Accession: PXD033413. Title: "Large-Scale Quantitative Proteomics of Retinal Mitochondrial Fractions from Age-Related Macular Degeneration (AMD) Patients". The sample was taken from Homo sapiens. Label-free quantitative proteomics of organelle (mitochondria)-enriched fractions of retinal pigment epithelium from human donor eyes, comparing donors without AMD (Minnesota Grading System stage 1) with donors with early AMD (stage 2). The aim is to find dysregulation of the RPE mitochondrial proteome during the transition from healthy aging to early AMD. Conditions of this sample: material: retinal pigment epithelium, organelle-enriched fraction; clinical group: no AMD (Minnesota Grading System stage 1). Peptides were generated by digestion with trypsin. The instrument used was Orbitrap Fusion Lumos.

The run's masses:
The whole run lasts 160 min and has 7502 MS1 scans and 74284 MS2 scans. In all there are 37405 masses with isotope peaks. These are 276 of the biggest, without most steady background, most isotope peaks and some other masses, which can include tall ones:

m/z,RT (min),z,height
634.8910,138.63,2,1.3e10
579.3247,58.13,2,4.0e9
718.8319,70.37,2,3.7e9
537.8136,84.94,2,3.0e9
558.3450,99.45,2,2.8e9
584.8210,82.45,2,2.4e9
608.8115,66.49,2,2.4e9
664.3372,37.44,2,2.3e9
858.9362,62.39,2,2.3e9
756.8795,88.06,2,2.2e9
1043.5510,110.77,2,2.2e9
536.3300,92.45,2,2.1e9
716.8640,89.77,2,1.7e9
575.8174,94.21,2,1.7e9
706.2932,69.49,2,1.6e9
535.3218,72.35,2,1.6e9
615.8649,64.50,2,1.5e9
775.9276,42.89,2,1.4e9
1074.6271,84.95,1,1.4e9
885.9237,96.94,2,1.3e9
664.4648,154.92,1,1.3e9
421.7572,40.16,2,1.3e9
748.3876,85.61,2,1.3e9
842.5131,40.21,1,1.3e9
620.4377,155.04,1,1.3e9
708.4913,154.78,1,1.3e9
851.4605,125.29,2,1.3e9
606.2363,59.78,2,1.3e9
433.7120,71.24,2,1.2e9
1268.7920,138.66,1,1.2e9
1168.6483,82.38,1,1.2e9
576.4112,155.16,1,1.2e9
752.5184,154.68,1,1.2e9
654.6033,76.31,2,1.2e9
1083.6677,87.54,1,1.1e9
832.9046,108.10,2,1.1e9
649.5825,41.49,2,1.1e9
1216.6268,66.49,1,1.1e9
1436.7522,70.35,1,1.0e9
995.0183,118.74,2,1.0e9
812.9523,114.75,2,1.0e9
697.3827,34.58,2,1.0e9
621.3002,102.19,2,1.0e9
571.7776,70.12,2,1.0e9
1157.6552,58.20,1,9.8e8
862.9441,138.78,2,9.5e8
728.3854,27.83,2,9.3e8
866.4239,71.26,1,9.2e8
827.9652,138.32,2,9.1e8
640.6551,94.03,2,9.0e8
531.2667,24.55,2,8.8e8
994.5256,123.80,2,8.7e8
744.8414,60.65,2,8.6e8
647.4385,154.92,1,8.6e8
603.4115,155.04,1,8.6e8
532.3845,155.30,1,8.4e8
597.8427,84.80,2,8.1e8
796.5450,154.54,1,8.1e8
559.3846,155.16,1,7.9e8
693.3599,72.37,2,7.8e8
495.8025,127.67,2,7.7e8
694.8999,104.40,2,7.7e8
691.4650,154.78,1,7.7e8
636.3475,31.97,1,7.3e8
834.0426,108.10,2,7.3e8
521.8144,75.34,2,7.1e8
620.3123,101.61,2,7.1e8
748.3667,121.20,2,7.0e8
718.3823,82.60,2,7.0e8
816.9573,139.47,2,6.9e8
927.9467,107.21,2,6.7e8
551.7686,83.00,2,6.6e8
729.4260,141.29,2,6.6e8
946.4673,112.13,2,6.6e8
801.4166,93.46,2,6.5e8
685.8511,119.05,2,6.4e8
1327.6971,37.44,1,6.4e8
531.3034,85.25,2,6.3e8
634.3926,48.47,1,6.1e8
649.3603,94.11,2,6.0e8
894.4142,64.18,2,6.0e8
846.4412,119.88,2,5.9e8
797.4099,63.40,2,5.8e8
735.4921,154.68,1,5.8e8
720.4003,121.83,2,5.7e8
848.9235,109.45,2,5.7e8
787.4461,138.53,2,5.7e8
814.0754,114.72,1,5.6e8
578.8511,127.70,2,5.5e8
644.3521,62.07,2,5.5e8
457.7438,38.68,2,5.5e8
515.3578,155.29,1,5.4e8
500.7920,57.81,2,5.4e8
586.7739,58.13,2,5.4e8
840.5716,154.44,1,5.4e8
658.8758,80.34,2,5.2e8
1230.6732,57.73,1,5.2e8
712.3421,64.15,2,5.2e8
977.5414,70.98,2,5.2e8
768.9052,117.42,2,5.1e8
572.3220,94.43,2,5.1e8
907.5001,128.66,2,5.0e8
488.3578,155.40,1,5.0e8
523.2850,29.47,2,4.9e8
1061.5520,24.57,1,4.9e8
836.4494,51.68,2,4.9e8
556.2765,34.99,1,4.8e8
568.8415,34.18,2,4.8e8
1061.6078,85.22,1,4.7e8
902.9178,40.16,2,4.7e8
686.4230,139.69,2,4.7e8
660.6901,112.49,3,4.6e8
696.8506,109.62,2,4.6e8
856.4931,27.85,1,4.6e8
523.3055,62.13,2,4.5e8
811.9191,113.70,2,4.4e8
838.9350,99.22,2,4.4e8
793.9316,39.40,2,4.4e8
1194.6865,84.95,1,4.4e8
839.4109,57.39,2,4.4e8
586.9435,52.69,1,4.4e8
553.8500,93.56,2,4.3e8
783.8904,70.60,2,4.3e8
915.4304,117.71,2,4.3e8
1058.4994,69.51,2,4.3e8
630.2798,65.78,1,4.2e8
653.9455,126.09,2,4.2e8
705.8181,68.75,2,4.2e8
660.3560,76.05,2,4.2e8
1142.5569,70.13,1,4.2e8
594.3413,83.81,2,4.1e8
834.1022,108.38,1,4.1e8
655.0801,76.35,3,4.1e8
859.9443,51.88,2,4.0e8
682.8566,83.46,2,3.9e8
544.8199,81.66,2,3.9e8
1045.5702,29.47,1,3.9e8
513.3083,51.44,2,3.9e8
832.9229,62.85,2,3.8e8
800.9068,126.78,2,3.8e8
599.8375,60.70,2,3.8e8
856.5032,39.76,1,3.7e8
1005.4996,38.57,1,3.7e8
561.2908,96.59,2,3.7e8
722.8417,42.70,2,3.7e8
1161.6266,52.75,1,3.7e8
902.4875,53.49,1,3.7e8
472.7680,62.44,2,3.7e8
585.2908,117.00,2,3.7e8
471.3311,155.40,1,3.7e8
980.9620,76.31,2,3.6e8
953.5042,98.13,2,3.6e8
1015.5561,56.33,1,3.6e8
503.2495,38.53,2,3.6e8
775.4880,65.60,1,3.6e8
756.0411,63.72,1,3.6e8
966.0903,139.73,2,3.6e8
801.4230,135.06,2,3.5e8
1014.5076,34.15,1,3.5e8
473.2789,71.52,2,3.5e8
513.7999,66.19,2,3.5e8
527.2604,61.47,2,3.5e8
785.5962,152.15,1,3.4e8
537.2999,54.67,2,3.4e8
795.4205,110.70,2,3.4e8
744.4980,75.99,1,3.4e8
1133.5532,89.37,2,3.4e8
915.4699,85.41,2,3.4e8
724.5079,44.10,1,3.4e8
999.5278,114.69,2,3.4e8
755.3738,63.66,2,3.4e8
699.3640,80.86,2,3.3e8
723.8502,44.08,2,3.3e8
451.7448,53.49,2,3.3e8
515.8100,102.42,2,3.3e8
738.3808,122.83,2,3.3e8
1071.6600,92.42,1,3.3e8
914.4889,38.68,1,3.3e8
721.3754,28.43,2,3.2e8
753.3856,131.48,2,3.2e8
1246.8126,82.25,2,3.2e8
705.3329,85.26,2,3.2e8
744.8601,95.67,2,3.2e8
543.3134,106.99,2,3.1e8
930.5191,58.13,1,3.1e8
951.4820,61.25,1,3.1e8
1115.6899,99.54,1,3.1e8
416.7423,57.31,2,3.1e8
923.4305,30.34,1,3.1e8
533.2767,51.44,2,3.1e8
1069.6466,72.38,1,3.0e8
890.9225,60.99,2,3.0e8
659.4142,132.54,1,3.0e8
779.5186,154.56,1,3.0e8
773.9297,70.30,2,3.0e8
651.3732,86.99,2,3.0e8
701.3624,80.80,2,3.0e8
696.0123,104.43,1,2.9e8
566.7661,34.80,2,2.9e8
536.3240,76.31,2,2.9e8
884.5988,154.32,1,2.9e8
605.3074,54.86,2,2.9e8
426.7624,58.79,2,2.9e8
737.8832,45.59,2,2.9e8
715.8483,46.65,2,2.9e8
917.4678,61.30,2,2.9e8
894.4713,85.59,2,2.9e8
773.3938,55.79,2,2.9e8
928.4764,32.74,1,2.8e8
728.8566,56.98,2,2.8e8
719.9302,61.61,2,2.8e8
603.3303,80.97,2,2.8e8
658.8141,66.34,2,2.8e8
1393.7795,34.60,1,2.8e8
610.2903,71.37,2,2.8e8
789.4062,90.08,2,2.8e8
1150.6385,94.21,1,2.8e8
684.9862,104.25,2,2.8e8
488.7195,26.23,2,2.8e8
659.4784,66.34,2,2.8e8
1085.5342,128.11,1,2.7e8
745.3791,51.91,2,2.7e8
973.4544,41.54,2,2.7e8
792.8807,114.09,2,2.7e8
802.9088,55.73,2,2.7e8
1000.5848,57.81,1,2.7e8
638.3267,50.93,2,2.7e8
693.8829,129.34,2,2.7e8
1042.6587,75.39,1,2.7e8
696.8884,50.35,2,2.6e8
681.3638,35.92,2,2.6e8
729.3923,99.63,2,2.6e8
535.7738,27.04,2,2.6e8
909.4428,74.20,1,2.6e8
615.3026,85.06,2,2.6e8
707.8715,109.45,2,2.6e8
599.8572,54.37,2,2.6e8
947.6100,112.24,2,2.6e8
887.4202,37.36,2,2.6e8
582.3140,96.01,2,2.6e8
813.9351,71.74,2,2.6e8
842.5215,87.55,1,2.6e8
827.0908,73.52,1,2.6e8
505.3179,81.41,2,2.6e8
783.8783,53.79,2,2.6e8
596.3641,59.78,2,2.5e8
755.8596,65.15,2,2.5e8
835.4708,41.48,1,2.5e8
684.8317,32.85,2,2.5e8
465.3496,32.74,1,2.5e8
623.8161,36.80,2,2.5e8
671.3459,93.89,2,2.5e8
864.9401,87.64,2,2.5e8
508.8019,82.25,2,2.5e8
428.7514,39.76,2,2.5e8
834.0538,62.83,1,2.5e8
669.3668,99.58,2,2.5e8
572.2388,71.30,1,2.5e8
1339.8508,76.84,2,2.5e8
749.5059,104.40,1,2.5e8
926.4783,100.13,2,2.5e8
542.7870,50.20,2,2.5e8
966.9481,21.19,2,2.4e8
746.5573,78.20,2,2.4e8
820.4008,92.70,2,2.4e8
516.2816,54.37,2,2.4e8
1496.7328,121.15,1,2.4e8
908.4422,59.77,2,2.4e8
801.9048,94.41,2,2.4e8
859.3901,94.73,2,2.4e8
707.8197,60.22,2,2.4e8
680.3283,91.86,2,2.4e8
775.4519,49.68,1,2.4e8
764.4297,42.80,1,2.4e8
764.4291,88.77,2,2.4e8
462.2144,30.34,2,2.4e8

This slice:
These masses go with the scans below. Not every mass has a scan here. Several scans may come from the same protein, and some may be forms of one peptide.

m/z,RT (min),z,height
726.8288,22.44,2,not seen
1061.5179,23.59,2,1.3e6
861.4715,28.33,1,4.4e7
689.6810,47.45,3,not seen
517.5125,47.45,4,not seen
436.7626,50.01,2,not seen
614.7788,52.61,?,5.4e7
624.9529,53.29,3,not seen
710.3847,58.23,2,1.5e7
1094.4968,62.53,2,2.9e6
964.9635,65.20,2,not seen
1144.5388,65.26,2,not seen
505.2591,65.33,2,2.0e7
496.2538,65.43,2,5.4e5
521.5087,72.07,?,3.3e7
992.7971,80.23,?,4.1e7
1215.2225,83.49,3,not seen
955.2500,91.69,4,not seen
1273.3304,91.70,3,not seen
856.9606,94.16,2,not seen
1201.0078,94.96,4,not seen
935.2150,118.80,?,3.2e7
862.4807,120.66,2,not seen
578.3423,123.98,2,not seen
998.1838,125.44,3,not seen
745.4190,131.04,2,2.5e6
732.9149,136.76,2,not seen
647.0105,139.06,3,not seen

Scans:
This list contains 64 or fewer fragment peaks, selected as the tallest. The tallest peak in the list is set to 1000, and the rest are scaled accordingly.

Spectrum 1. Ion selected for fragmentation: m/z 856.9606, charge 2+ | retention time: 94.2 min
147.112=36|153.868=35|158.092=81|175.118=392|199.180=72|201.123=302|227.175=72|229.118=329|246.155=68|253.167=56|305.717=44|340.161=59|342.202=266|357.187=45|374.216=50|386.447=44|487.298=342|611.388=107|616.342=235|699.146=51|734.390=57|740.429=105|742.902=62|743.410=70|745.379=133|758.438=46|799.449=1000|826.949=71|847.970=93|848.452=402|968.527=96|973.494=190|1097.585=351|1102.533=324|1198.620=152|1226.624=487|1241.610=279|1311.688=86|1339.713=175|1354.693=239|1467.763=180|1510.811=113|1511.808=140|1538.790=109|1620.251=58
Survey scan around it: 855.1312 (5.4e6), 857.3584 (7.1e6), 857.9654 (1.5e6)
Ions assigned:
799.449 → y13++
1226.624 → b10
848.452 → prec-NH3++
175.118 → y1
1097.585 → b9
487.298 → y4
229.118 → b2
1102.533 → y9
201.123 → a2
1241.610 → y10-NH3
342.202 → b3
1354.693 → y11-NH3
616.342 → y5
973.494 → y8
1467.763 → b12
1339.713 → b11
1511.808 → a13 M+1
745.379 → y6
1510.811 → a13
1538.790 → b13
611.388 → b5
740.429 → b6
968.527 → b8
847.970 → prec-H2O++
158.092 → y1-NH3
199.180 → II-CO internal
227.175 → II internal
743.410 → y12++ M+1
246.155 → y2
742.902 → y12++
734.390 → b12++
374.216 → y3
357.187 → y3-NH3
Leading candidate: DIILREDLEELQAR
Assignment confidence: 99%
Protein: NADH-cytochrome b5 reductase 1 (CYB5R1, Q9UHQ9)

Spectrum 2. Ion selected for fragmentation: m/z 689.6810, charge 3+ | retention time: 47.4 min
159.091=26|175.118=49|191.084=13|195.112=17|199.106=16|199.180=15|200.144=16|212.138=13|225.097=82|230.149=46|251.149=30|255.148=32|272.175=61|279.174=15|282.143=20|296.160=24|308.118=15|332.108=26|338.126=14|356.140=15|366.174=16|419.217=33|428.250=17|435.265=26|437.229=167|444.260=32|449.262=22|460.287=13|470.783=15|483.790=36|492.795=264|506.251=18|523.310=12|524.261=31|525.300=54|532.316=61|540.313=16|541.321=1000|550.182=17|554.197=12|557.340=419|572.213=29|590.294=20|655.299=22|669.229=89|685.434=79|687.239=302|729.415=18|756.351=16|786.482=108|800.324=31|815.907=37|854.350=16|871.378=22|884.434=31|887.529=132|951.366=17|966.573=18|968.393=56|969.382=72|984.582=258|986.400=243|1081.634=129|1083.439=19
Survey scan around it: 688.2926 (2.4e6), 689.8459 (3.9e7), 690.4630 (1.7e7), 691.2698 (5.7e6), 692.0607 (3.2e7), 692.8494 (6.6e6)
Ions assigned:
541.321 → y10++
557.340 → y5
492.795 → y9++
984.582 → y9
986.400 → b8
437.229 → b3
887.529 → y8
1081.634 → y10
786.482 → y7
225.097 → HS internal
685.434 → y6
532.316 → y10-H2O++
272.175 → a2
968.393 → b8-H2O
525.300 → PPTTK internal
175.118 → y1
230.149 → TK internal
815.907 → y15++
483.790 → y9-H2O++
419.217 → b3-H2O
524.261 → b4
884.434 → y16++
251.149 → LH internal
332.108 → TDD internal
159.091 → imm(W)
435.265 → y8-H2O++
296.160 → PPT internal
655.299 → b5
871.378 → b7
966.573 → y9-H2O
506.251 → b4-H2O
195.112 → PP internal
428.250 → PTTK internal
756.351 → b6
540.313 → y5-NH3
199.106 → PT internal
356.140 → HSM internal
279.174 → y5++
338.126 → HSM-H2O internal
460.287 → y4
212.138 → TK-H2O internal
Leading candidate: WLHSMTDDPPTTKPLTAR
Assignment confidence: 99%
Protein: NADH dehydrogenase [ubiquinone] 1 alpha subcomplex subunit 12 (NDUFA12, Q9UI09)

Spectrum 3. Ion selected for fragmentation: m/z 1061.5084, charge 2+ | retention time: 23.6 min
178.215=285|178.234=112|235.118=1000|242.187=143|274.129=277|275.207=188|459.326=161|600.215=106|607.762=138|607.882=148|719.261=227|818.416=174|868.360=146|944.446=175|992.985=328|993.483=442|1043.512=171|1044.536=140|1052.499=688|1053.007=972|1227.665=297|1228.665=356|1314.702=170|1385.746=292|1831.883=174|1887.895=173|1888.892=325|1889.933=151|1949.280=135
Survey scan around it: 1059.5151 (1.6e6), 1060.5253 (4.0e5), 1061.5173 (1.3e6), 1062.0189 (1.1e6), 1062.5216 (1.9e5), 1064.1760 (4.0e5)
Ions assigned:
235.118 → b2
1053.007 → prec-NH3++
1052.499 → prec-H2O++
993.483 → y23++ M+1
1228.665 → y14 M+1
992.985 → y23++
1888.892 → y22 M+1
1227.665 → y14
1385.746 → y16
274.129 → b3-H2O
719.261 → b8-H2O
275.207 → y2
944.446 → y22++
1887.895 → y22
1314.702 → y15
459.326 → y4
242.187 → LK internal
Leading candidate: HPGGGESDASPEAGSGGGGVALKK
Assignment confidence: 90%
Protein: Large neutral amino acids transporter small subunit 2 (SLC7A8, Q9UHI5)

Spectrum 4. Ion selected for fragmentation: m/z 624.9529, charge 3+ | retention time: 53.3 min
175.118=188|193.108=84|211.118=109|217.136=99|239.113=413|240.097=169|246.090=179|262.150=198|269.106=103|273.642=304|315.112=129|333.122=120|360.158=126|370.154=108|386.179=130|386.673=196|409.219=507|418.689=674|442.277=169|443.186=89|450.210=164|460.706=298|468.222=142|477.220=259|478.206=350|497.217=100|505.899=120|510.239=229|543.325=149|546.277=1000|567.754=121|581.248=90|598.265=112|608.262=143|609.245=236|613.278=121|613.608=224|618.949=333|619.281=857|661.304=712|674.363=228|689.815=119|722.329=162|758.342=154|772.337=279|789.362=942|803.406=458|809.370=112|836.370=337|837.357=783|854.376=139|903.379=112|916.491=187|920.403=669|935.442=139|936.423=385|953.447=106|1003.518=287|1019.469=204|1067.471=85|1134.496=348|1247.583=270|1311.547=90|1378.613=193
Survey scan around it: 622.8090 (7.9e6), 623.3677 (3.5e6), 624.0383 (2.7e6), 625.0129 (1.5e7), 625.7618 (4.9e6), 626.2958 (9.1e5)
Ions assigned:
546.277 → y4
789.362 → y6
619.281 → prec-NH3+++
837.357 → b7-NH3
661.304 → y5
418.689 → b7-H2O++
920.403 → y7
409.219 → y3
239.113 → b2-H2O
936.423 → b8-NH3
478.206 → b4-NH3
1134.496 → y9
836.370 → b7-H2O
618.949 → prec-H2O+++
273.642 → y4++
460.706 → y7++
772.337 → y6-NH3
1247.583 → y10
609.245 → b5-NH3
510.239 → y8++
1019.469 → y8
262.150 → y2
386.673 → y6-NH3++
1378.613 → y11
175.118 → y1
240.097 → b2-NH3
722.329 → b6-NH3
758.342 → y12++
608.262 → b5-H2O
468.222 → b8-H2O++
854.376 → b7
935.442 → b8-H2O
386.179 → y6-H2O++
360.158 → MLD internal
567.754 → y9++
505.899 → y12+++
689.815 → y11++
903.379 → y7-NH3
598.265 → b10-NH3++
370.154 → THM internal
953.447 → b8
269.106 → HM internal
497.217 → HMLD internal
1067.471 → b9-NH3
Leading candidate: QQTHMLDVMQDHFSR
Assignment confidence: 99%
Protein: Clusterin (CLU, P10909)
Another precursor seems to contribute: MNSLEMTPAVR, 2+, precursor 624.81. Ions: b2 246.090, b3 333.122, y4 442.277, y5 543.325, y6 674.363, y7 803.406, y8 916.491, y9 1003.518

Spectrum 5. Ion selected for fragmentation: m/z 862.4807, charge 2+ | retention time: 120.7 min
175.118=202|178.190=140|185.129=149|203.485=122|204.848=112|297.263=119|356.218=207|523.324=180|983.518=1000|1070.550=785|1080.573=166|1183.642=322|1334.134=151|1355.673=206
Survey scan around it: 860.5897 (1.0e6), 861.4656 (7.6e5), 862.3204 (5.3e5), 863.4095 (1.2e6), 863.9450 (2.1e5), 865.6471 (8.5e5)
Ions assigned:
983.518 → y9
1070.550 → y10
1183.642 → y11
175.118 → y1
523.324 → b6-H2O
185.129 → b2
Leading candidate: ALLATALSPPGLSDIER
Assignment confidence: 90%
Protein: ATP-dependent RNA helicase TDRD9 (TDRD9, Q8NDG6)

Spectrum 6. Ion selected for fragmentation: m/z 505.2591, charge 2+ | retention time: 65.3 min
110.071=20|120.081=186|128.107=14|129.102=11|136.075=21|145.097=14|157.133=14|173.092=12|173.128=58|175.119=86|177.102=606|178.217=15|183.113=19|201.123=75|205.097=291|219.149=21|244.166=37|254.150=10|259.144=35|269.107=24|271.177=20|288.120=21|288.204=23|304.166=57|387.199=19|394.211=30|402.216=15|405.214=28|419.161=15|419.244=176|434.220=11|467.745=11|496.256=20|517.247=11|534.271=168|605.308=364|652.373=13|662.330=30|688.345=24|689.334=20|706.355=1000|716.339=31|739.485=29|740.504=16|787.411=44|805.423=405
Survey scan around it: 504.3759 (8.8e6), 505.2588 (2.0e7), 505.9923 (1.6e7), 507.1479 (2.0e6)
Ions assigned:
706.355 → y6
177.102 → a2
805.423 → y7
605.308 → y5
205.097 → b2
120.081 → imm(F)
419.244 → y3
534.271 → y4
175.119 → y1
201.123 → VT internal
173.128 → VT-CO internal
304.166 → b3
787.411 → y7-H2O
394.211 → y7-H2O++
405.214 → b4
688.345 → y6-H2O
288.204 → y2
288.120 → TAD internal
271.177 → y2-NH3
496.256 → prec-H2O++
689.334 → y6-NH3
183.113 → VT-H2O internal
387.199 → b4-H2O
419.161 → TADM internal
402.216 → y3-NH3
145.097 → TA-CO internal
173.092 → TA internal
467.745 → y8-H2O++
517.247 → y4-NH3
Leading candidate: GFVTADMIR
Assignment confidence: 99%
Protein: NADH-cytochrome b5 reductase 1 (CYB5R1, Q9UHQ9)

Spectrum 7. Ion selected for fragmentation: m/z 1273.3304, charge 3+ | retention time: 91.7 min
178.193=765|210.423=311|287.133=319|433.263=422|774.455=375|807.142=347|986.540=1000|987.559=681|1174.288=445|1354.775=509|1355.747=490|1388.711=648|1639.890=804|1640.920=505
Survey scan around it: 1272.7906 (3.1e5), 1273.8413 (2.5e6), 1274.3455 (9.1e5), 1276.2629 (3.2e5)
Ions assigned:
986.540 → y9
1639.890 → y16
1388.711 → y27++
1354.775 → y13
Leading candidate: SPDPGILAYKPGSESVHTVDKPTSPSAIPDVLQVSTK
Assignment confidence: 60%
Protein: Calcium-independent phospholipase A2-gamma (PNPLA8, Q9NP80), if the peptide is right

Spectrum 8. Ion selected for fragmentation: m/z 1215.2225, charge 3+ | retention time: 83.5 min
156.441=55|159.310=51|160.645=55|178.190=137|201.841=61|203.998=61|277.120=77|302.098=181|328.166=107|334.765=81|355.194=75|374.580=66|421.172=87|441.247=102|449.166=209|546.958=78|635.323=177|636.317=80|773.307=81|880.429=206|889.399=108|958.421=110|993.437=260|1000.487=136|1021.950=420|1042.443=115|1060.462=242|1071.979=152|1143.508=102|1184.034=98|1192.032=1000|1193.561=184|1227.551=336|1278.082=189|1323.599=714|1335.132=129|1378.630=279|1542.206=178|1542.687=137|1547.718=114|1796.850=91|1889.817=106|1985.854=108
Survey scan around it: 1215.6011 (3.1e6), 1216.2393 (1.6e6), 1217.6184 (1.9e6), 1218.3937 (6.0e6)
Ions assigned:
1192.032 → y25++
1323.599 → y14
1021.950 → y21++
1227.551 → y26++
993.437 → y20++
449.166 → b4
880.429 → y9
1278.082 → y27++
302.098 → b3
958.421 → b10-H2O
889.399 → b9
1985.854 → y20
1143.508 → y24++
421.172 → a4
773.307 → b8-NH3
277.120 → EF internal
Leading candidate: GDEFLGGNVSLTAPGSVGPPDESHPGSSDSSASQSSVK
Assignment confidence: 90%
Protein: A-kinase anchor protein 10, mitochondrial (AKAP10, O43572)

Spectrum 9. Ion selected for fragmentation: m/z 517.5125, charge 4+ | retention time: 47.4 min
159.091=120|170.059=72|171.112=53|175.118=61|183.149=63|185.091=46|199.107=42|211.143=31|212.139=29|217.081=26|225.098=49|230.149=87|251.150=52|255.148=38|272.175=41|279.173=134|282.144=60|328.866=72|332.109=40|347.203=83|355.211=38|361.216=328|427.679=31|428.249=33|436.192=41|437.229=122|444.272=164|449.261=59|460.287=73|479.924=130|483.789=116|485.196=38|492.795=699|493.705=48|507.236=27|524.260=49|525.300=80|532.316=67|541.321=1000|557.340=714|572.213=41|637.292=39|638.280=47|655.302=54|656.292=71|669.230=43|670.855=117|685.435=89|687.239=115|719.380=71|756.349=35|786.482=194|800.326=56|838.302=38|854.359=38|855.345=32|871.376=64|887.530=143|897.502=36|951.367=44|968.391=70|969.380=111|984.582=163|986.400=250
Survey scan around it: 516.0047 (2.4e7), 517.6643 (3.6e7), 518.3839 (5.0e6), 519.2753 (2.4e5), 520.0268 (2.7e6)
Same neutral mass as scan 2, at another charge and at about the same time. Recurring here: scan 2's y5, y5++, y6, y7, y8, y9, y9++ and y10++.
Ions assigned:
541.321 → y10++
557.340 → y5
492.795 → y9++
361.216 → y10+++
986.400 → b8
786.482 → y7
444.272 → y8++
984.582 → y9
887.530 → y8
279.173 → y5++
437.229 → b3
159.091 → imm(W)
483.789 → y9-H2O++
685.435 → y6
230.149 → TK internal
347.203 → y3
525.300 → PPTTK internal
460.287 → y4
328.866 → y9+++
968.391 → b8-H2O
532.316 → y10-H2O++
871.376 → b7
183.149 → PL-CO internal
175.118 → y1
655.302 → b5
171.112 → PT-CO internal
251.150 → LH internal
225.098 → HS internal
524.260 → b4
493.705 → b8++
199.107 → PT internal
272.175 → a2
436.192 → b7++
332.109 → TDD internal
637.292 → b5-H2O
756.349 → b6
428.249 → PTTK internal
211.143 → PL internal
212.139 → TK-H2O internal
217.081 → TD internal
Leading candidate: WLHSMTDDPPTTKPLTAR
Assignment confidence: 99%
Protein: NADH dehydrogenase [ubiquinone] 1 alpha subcomplex subunit 12 (NDUFA12, Q9UI09)

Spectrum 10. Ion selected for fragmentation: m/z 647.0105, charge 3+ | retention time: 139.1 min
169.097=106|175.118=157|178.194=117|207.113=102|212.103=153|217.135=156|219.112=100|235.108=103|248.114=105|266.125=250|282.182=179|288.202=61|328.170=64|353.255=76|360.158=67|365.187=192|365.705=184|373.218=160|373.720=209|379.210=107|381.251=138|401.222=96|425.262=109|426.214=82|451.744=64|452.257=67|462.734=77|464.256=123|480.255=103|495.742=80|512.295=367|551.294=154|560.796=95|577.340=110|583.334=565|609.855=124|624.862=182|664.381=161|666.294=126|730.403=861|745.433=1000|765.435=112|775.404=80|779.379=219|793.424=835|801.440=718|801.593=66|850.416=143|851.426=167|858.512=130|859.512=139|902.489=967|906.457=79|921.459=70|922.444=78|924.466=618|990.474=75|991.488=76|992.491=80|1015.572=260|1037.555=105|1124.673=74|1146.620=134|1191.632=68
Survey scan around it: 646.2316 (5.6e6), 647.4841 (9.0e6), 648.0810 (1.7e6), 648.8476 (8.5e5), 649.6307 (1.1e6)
Ions assigned:
902.489 → y8
730.403 → y6
793.424 → b8
801.440 → y7
924.466 → b9
583.334 → y5
512.295 → y4
1015.572 → y9
266.125 → b3
365.705 → y6++
664.381 → b7
175.118 → y1
551.294 → b6
1146.620 → y10
425.262 → y3
379.210 → b4
1037.555 → b10
248.114 → b3-H2O
480.255 → b5
219.112 → AF internal
401.222 → y7++
560.796 → b11-H2O++
775.404 → b8-H2O
906.457 → b9-H2O
462.734 → b9++
1191.632 → b12-H2O
451.744 → y8++
288.202 → y2
Leading candidate: GAHLTALEMLTAFASHIR
Assignment confidence: 99%
Protein: Large ribosomal subunit protein mL53 (MRPL53, Q96EL3)

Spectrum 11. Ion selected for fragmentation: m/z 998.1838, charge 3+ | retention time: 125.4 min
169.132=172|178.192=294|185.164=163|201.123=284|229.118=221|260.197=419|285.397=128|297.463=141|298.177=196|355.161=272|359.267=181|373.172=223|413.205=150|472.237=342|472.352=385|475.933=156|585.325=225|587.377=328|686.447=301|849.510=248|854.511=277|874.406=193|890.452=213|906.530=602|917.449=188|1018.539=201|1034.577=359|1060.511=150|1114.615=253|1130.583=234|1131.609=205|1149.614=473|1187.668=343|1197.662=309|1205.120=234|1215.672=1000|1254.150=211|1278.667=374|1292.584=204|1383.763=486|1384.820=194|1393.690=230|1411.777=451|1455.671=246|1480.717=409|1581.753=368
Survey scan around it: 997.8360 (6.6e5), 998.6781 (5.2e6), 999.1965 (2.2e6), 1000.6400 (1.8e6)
Ions assigned:
1215.672 → b11
906.530 → y8
1149.614 → y10
1411.777 → b13
260.197 → y2
1480.717 → y13
472.352 → y4
1278.667 → y11
1581.753 → y14
1034.577 → y9
587.377 → y5
1197.662 → b11-H2O
686.447 → y6
201.123 → a2
854.511 → b8
355.161 → b4-H2O
1114.615 → b10
849.510 → y7
1393.690 → y12
585.325 → b6
373.172 → b4
229.118 → b2
1254.150 → y22++
1131.609 → y10-H2O
298.177 → TPV internal
359.267 → y3
Leading candidate: IDGSLVIRPYTPVTSDEDQGYVDLVIK
Assignment confidence: 99%
Protein: NADH-cytochrome b5 reductase 1 (CYB5R1, Q9UHQ9)

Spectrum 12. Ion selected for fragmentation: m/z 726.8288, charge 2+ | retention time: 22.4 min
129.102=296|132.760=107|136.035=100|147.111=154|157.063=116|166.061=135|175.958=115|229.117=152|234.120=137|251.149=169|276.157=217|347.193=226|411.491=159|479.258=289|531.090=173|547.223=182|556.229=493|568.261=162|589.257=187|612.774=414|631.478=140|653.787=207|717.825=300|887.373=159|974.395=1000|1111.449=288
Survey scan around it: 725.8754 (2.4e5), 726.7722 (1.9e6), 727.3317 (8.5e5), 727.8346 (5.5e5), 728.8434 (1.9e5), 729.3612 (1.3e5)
Ions assigned:
974.395 → y8
556.229 → y9++
612.774 → y10++
717.825 → prec-H2O++
129.102 → y1-H2O
479.258 → b4
1111.449 → y9
347.193 → y3
276.157 → y2
653.787 → b11++
589.257 → b10++
547.223 → y9-H2O++
251.149 → IH internal
887.373 → y7
147.111 → y1
229.117 → b2
Leading candidate: IDIHSC[+57.0215]NHEAEK
Assignment confidence: 99%
Protein: Insulin-like growth factor 1 receptor (IGF1R, P08069)

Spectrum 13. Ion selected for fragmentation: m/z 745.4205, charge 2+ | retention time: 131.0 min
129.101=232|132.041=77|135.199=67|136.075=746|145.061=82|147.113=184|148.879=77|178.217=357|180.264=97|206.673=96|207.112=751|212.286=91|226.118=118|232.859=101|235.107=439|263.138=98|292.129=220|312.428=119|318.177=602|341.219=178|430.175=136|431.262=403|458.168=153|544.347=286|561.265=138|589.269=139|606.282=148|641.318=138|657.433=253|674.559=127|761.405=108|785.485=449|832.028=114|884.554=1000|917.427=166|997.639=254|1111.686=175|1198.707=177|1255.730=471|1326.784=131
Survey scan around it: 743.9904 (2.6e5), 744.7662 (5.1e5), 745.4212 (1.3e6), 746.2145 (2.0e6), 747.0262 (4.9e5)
Ions assigned:
884.554 → y8
207.112 → a2
136.075 → imm(Y)
318.177 → y3
1255.730 → y12
785.485 → y7
235.107 → b2
431.262 → y4
544.347 → y5
997.639 → y9
657.433 → y6
129.101 → y1-H2O
292.129 → b3
147.113 → y1
341.219 → IVQ internal
1198.707 → y11
1111.686 → y10
606.282 → b6
589.269 → b6-NH3
1326.784 → y13
145.061 → GS internal
Leading candidate: YAGSNIVQLLIGNK
Assignment confidence: 99%
Protein: Ras-related protein Rab-43 (RAB43, Q86YS6)

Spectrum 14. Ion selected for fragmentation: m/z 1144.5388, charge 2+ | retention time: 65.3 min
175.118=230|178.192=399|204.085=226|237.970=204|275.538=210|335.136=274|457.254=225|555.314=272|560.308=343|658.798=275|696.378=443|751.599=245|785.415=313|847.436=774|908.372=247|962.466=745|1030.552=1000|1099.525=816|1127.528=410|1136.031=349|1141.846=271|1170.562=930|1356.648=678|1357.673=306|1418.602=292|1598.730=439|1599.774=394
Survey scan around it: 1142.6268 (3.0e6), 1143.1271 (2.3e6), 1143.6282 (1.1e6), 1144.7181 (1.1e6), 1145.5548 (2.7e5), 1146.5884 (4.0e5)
Ions assigned:
1170.562 → y10
1099.525 → y9
847.436 → y7
962.466 → y8
1356.648 → y12
1136.031 → prec-NH3++
560.308 → y5
335.136 → b3
175.118 → y1
Leading candidate: GNYQNLNQSVAHDWTSGLQR
Assignment confidence: 90%
Protein: Rho guanine nucleotide exchange factor 10 (ARHGEF10, O15013)

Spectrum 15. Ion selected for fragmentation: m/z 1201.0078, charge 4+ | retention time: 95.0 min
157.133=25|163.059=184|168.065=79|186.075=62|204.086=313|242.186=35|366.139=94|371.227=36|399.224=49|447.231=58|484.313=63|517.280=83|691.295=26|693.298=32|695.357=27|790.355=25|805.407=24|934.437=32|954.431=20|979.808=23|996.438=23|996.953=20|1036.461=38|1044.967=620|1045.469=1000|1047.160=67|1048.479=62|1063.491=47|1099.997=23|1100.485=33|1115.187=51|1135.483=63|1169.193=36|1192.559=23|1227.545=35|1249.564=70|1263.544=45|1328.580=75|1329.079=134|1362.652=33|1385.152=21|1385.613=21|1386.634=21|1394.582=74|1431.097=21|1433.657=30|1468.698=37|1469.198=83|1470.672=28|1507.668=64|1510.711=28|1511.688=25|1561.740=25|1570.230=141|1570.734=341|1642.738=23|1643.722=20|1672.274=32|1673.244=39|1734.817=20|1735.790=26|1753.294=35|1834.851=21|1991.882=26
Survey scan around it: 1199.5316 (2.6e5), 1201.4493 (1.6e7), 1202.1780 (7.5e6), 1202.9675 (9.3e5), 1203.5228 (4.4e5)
Ions assigned:
1045.469 → y8-H2O
1570.734 → Y1++ M+1
204.086 → HexNAc oxonium
1570.230 → Y1++
366.139 → HexHexNAc oxonium
517.280 → y4
1469.198 → Y0++ M+1
168.065 → HexNAc-2H2O oxonium
1249.564 → y9
1047.160 → Y1+++
484.313 → b4
186.075 → HexNAc-H2O oxonium
1063.491 → y8
1468.698 → Y0++
371.227 → b3
242.186 → b2
1362.652 → y10
934.437 → y7
805.407 → y6
1386.634 → b23-H2O++
954.431 → y15-H2O++
Leading candidate: LKELPGVC[+57.0215]N[+1864.6342]ETMMALWEEC[+57.0215]KPC[+57.0215]LK
Assignment confidence: 90%
Protein: Clusterin (CLU, P10909)

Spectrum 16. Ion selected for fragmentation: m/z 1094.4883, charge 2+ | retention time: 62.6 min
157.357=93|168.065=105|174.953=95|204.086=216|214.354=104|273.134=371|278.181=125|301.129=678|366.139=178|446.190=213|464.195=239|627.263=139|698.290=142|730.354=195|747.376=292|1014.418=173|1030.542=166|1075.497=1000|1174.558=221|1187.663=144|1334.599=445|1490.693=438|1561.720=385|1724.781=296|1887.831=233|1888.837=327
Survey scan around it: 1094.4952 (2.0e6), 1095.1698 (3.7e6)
Ions assigned:
1075.497 → y9
301.129 → b2
1334.599 → y11
1490.693 → y13
1561.720 → y14
273.134 → a2
1888.837 → y16 M+1
1724.781 → y15
747.376 → y6
464.195 → b3
1887.831 → y16
1174.558 → y10
730.354 → y6-NH3
1014.418 → b8
698.290 → b5
627.263 → b4
Leading candidate: HYYYAGVC[+57.0215]VPAC[+57.0215]PPNTYR
Assignment confidence: 90%
Protein: Insulin-like growth factor 1 receptor (IGF1R, P08069)

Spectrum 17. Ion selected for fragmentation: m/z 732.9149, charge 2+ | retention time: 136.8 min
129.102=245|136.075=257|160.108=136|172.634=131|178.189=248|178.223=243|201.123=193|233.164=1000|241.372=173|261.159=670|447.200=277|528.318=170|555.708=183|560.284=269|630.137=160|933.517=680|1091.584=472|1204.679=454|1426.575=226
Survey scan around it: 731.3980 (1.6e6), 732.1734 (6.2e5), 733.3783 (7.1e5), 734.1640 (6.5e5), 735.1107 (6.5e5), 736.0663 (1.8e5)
Ions assigned:
233.164 → a2
933.517 → y7
261.159 → b2
1091.584 → b9
1204.679 → b10
447.200 → PYW internal
560.284 → PYWL internal
136.075 → imm(Y)
129.102 → y1-H2O
201.123 → IS internal
Leading candidate: IFISAPYWLINK
Assignment confidence: 90%
Protein: Intermembrane lipid transfer protein VPS13D (VPS13D, Q5THJ4)

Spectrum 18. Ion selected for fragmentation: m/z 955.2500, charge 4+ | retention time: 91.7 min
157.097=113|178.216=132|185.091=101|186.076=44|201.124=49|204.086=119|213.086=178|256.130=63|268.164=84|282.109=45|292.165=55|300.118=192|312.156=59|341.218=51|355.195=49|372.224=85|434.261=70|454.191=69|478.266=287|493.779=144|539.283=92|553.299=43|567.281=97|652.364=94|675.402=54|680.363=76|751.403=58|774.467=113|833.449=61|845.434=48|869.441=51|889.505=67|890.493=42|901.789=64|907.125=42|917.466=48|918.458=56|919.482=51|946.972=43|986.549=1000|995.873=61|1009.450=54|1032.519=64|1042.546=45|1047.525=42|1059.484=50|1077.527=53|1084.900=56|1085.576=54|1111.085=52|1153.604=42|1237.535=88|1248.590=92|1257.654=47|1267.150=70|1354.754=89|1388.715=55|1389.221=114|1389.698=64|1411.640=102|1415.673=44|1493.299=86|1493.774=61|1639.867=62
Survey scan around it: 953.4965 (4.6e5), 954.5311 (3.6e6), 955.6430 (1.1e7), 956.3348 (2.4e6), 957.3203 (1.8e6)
Ions assigned:
986.549 → y9
300.118 → b3
213.086 → PD internal
493.779 → y9++
1389.221 → y27++ M+1
774.467 → y7
157.097 → a2
185.091 → b2
567.281 → b6
652.364 → a7
539.283 → a6
1354.754 → y13
268.164 → PGI internal
680.363 → b7
434.261 → y4
454.191 → b5
889.505 → y8
256.130 → PSA internal
1639.867 → y16
312.156 → PDV internal
751.403 → b8
292.165 → YK internal
1388.715 → y27++
675.402 → y6
341.218 → VLQ internal
201.124 → TV internal
1042.546 → b10
282.109 → b3-H2O
553.299 → PDVLQ internal
907.125 → b27+++
Leading candidate: SPDPGILAYKPGSESVHTVDKPTSPSAIPDVLQVSTK
Assignment confidence: 90%
Protein: Calcium-independent phospholipase A2-gamma (PNPLA8, Q9NP80)

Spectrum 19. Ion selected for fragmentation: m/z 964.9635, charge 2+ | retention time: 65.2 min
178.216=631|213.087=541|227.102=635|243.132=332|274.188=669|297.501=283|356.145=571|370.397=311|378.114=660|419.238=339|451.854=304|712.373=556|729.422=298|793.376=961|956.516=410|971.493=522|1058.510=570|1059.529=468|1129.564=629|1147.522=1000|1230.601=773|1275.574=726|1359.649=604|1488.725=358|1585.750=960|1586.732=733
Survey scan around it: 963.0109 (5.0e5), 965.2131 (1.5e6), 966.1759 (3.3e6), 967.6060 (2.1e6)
Ions assigned:
793.376 → y14++
1585.750 → y14
1230.601 → y11
227.102 → PE internal
1129.564 → y10
1359.649 → y12
356.145 → PEE internal
1058.510 → y9
712.373 → y5
213.087 → b2-H2O
971.493 → y8
Leading candidate: ETIPEETASSTAHLWEK
Assignment confidence: 99%
Protein: Intermembrane lipid transfer protein VPS13A (VPS13A, Q96RL7)

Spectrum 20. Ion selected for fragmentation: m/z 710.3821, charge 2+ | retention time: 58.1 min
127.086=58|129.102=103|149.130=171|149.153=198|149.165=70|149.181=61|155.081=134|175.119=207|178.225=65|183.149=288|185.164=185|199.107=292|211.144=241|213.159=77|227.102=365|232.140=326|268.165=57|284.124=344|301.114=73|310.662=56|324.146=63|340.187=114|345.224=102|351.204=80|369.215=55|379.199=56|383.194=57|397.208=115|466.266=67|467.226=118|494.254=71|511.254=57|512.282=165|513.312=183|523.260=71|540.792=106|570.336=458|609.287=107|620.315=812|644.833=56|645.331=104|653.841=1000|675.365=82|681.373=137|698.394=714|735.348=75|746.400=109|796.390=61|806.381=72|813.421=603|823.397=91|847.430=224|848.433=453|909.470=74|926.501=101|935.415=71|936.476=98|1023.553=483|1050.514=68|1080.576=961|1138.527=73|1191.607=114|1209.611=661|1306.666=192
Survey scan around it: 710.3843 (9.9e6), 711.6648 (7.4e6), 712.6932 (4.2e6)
Ions assigned:
653.841 → y13++
1080.576 → y11
698.394 → y7
1209.611 → y12
813.421 → y8
1023.553 → y10
570.336 → y6
227.102 → PE internal
284.124 → PEG internal
232.140 → y2
199.107 → PE-CO internal
183.149 → a2
211.144 → b2
175.119 → y1
1306.666 → y13
513.312 → y5
512.282 → y10++
681.373 → y7-NH3
155.081 → GP internal
397.208 → b4
1191.607 → y12-H2O
340.187 → b3
609.287 → PEGPID internal
540.792 → y11++
645.331 → y13-NH3++
345.224 → y3
926.501 → y9
909.470 → y9-NH3
301.114 → DQG internal
796.390 → y8-NH3
127.086 → GP-CO internal
268.165 → GPI internal
383.194 → GPID internal
511.254 → PIDQG internal
379.199 → b4-H2O
644.833 → y13-H2O++
369.215 → a4
Leading candidate: IPEGPIDQGPAIGR
Assignment confidence: 99%
Protein: Alpha-(1,6)-fucosyltransferase (FUT8, Q9BYC5)
Another precursor seems to contribute: SELHIENLNM[+15.9949]EADPGQYR, 3+, precursor 711.33. Ions: b4 467.226, y4 523.260, y5 620.315, y7 806.381, b7 823.397, y8 935.415, b8 936.476, b9 1050.514

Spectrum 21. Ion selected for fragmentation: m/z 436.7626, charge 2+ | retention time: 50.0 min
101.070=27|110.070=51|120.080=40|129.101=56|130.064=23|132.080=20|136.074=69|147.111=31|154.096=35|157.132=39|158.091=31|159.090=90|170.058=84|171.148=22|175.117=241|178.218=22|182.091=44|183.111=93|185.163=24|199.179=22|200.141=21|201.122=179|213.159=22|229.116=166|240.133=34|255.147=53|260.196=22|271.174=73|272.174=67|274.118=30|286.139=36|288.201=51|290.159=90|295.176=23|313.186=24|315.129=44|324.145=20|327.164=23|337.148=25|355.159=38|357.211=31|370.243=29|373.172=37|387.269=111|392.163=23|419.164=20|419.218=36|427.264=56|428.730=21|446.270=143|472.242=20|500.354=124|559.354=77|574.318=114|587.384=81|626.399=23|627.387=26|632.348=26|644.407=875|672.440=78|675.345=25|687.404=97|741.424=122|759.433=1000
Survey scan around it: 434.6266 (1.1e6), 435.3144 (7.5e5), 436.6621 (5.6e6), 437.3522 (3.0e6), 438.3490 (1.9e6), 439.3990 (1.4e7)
Ions assigned:
759.433 → y7
644.407 → y6
175.117 → y1
201.122 → a2
229.116 → b2
500.354 → y4
741.424 → y7-H2O
387.269 → y3
587.384 → y5
271.174 → y2-NH3
288.201 → y2
355.159 → b4-H2O
373.172 → b4
286.139 → b3
158.091 → y1-NH3
357.211 → GSLV internal
370.243 → y3-NH3
627.387 → y6-NH3
185.163 → LV-CO internal
626.399 → y6-H2O
213.159 → LV internal
Leading candidate: IDGSLVIR
Assignment confidence: 99%
Protein: NADH-cytochrome b5 reductase 1 (CYB5R1, Q9UHQ9)

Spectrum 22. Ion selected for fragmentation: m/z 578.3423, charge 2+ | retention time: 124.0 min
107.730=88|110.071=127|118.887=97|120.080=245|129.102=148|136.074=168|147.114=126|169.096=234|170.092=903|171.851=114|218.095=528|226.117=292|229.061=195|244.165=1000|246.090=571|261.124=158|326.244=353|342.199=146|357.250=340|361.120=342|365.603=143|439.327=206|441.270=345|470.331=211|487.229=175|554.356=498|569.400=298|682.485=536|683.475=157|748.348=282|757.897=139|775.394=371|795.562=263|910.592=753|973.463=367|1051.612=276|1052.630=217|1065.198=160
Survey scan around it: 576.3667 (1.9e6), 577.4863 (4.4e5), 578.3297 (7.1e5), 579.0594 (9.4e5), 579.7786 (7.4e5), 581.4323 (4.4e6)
Ions assigned:
244.165 → y2
910.592 → y8
246.090 → b2
682.485 → y6
218.095 → a2
326.244 → IIV internal
441.270 → DIIV internal
361.120 → b3
357.250 → y3
569.400 → y5
795.562 → y7
470.331 → y4
439.327 → IIVL internal
229.061 → b2-NH3
129.102 → y1-H2O
342.199 → DII internal
147.114 → y1
Leading candidate: NMDIIVLLPK
Assignment confidence: 99%
Protein: Threonine synthase-like 2 (THNSL2, Q86YJ6)

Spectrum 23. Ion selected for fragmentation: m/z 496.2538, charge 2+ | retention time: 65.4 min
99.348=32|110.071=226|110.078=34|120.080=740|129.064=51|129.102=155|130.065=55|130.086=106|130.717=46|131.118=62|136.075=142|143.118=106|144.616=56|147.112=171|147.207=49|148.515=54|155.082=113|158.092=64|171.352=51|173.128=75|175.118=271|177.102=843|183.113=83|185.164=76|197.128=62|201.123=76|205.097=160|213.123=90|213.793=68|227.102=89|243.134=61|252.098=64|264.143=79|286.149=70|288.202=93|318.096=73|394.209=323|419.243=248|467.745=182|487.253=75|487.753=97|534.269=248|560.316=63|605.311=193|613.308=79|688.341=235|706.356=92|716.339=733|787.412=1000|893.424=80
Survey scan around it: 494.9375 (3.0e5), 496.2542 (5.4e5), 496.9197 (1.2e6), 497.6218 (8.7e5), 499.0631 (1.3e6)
Relative to scan 6, the neutral mass is about 18.01 Da lighter. Recurring here: scan 6's b2, y1, y2, y3, y4 and y5. Moved by the same mass: that scan's y6 to 688.341, y7 to 787.412.
Ions assigned:
787.412 → y7
177.102 → a2
120.080 → imm(F)
394.209 → y7++
175.118 → y1
534.269 → y4
419.243 → y3
688.341 → y6
605.311 → y5
467.745 → y8++
205.097 → b2
155.082 → T[-18.0106]A internal
288.202 → y2
183.113 → VT[-18.0106] internal
487.253 → prec-H2O++
158.092 → y1-NH3
Leading candidate: GFVT[-18.0106]ADMIR
Assignment confidence: 85%
Protein: NADH-cytochrome b5 reductase 1 (CYB5R1, Q9UHQ9)

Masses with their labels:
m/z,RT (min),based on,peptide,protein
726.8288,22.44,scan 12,IDIHSC[+57.0215]NHEAEK,IGF1R
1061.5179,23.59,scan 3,HPGGGESDASPEAGSGGGGVALKK,SLC7A8
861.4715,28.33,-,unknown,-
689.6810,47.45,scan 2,WLHSMTDDPPTTKPLTAR,NDUFA12
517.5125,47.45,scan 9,WLHSMTDDPPTTKPLTAR,NDUFA12
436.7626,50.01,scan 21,IDGSLVIR,CYB5R1
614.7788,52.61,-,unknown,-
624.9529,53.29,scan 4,QQTHMLDVMQDHFSR,CLU
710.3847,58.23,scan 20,IPEGPIDQGPAIGR,FUT8
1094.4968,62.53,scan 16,HYYYAGVC[+57.0215]VPAC[+57.0215]PPNTYR,IGF1R
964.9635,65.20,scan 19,ETIPEETASSTAHLWEK,VPS13A
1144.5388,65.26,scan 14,GNYQNLNQSVAHDWTSGLQR,ARHGEF10
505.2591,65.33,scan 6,GFVTADMIR,CYB5R1
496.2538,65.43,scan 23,GFVT[-18.0106]ADMIR,CYB5R1
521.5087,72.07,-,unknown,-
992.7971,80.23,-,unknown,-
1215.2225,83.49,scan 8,GDEFLGGNVSLTAPGSVGPPDESHPGSSDSSASQSSVK,AKAP10
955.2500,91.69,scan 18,SPDPGILAYKPGSESVHTVDKPTSPSAIPDVLQVSTK,PNPLA8
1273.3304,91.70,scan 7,SPDPGILAYKPGSESVHTVDKPTSPSAIPDVLQVSTK (uncertain),"PNPLA8, if the peptide is right"
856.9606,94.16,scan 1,DIILREDLEELQAR,CYB5R1
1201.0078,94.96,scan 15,LKELPGVC[+57.0215]N[+1864.6342]ETMMALWEEC[+57.0215]KPC[+57.0215]LK,CLU
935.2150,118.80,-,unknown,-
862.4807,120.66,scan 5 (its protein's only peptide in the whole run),ALLATALSPPGLSDIER,TDRD9 (rests on one peptide)
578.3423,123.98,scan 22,NMDIIVLLPK,THNSL2
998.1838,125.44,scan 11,IDGSLVIRPYTPVTSDEDQGYVDLVIK,CYB5R1
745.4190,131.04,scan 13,YAGSNIVQLLIGNK,RAB43
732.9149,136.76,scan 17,IFISAPYWLINK,VPS13D
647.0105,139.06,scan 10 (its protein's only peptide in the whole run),GAHLTALEMLTAFASHIR,MRPL53 (rests on one peptide)

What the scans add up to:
- Scans 1, 6, 11, 21 and 23: 4 peptides of NADH-cytochrome b5 reductase 1 (CYB5R1, Q9UHQ9). These scans cover residues 89-115, 219-232 and 255-263 of its 305 residues.
- Scans 4 and 15: 2 peptides of Clusterin (CLU, P10909). These scans cover residues 95-118 and 168-182 of its 449 residues.
- Scans 12 and 16: 2 peptides of Insulin-like growth factor 1 receptor (IGF1R, P08069). These scans cover residues 253-270 and 801-812 of its 1367 residues.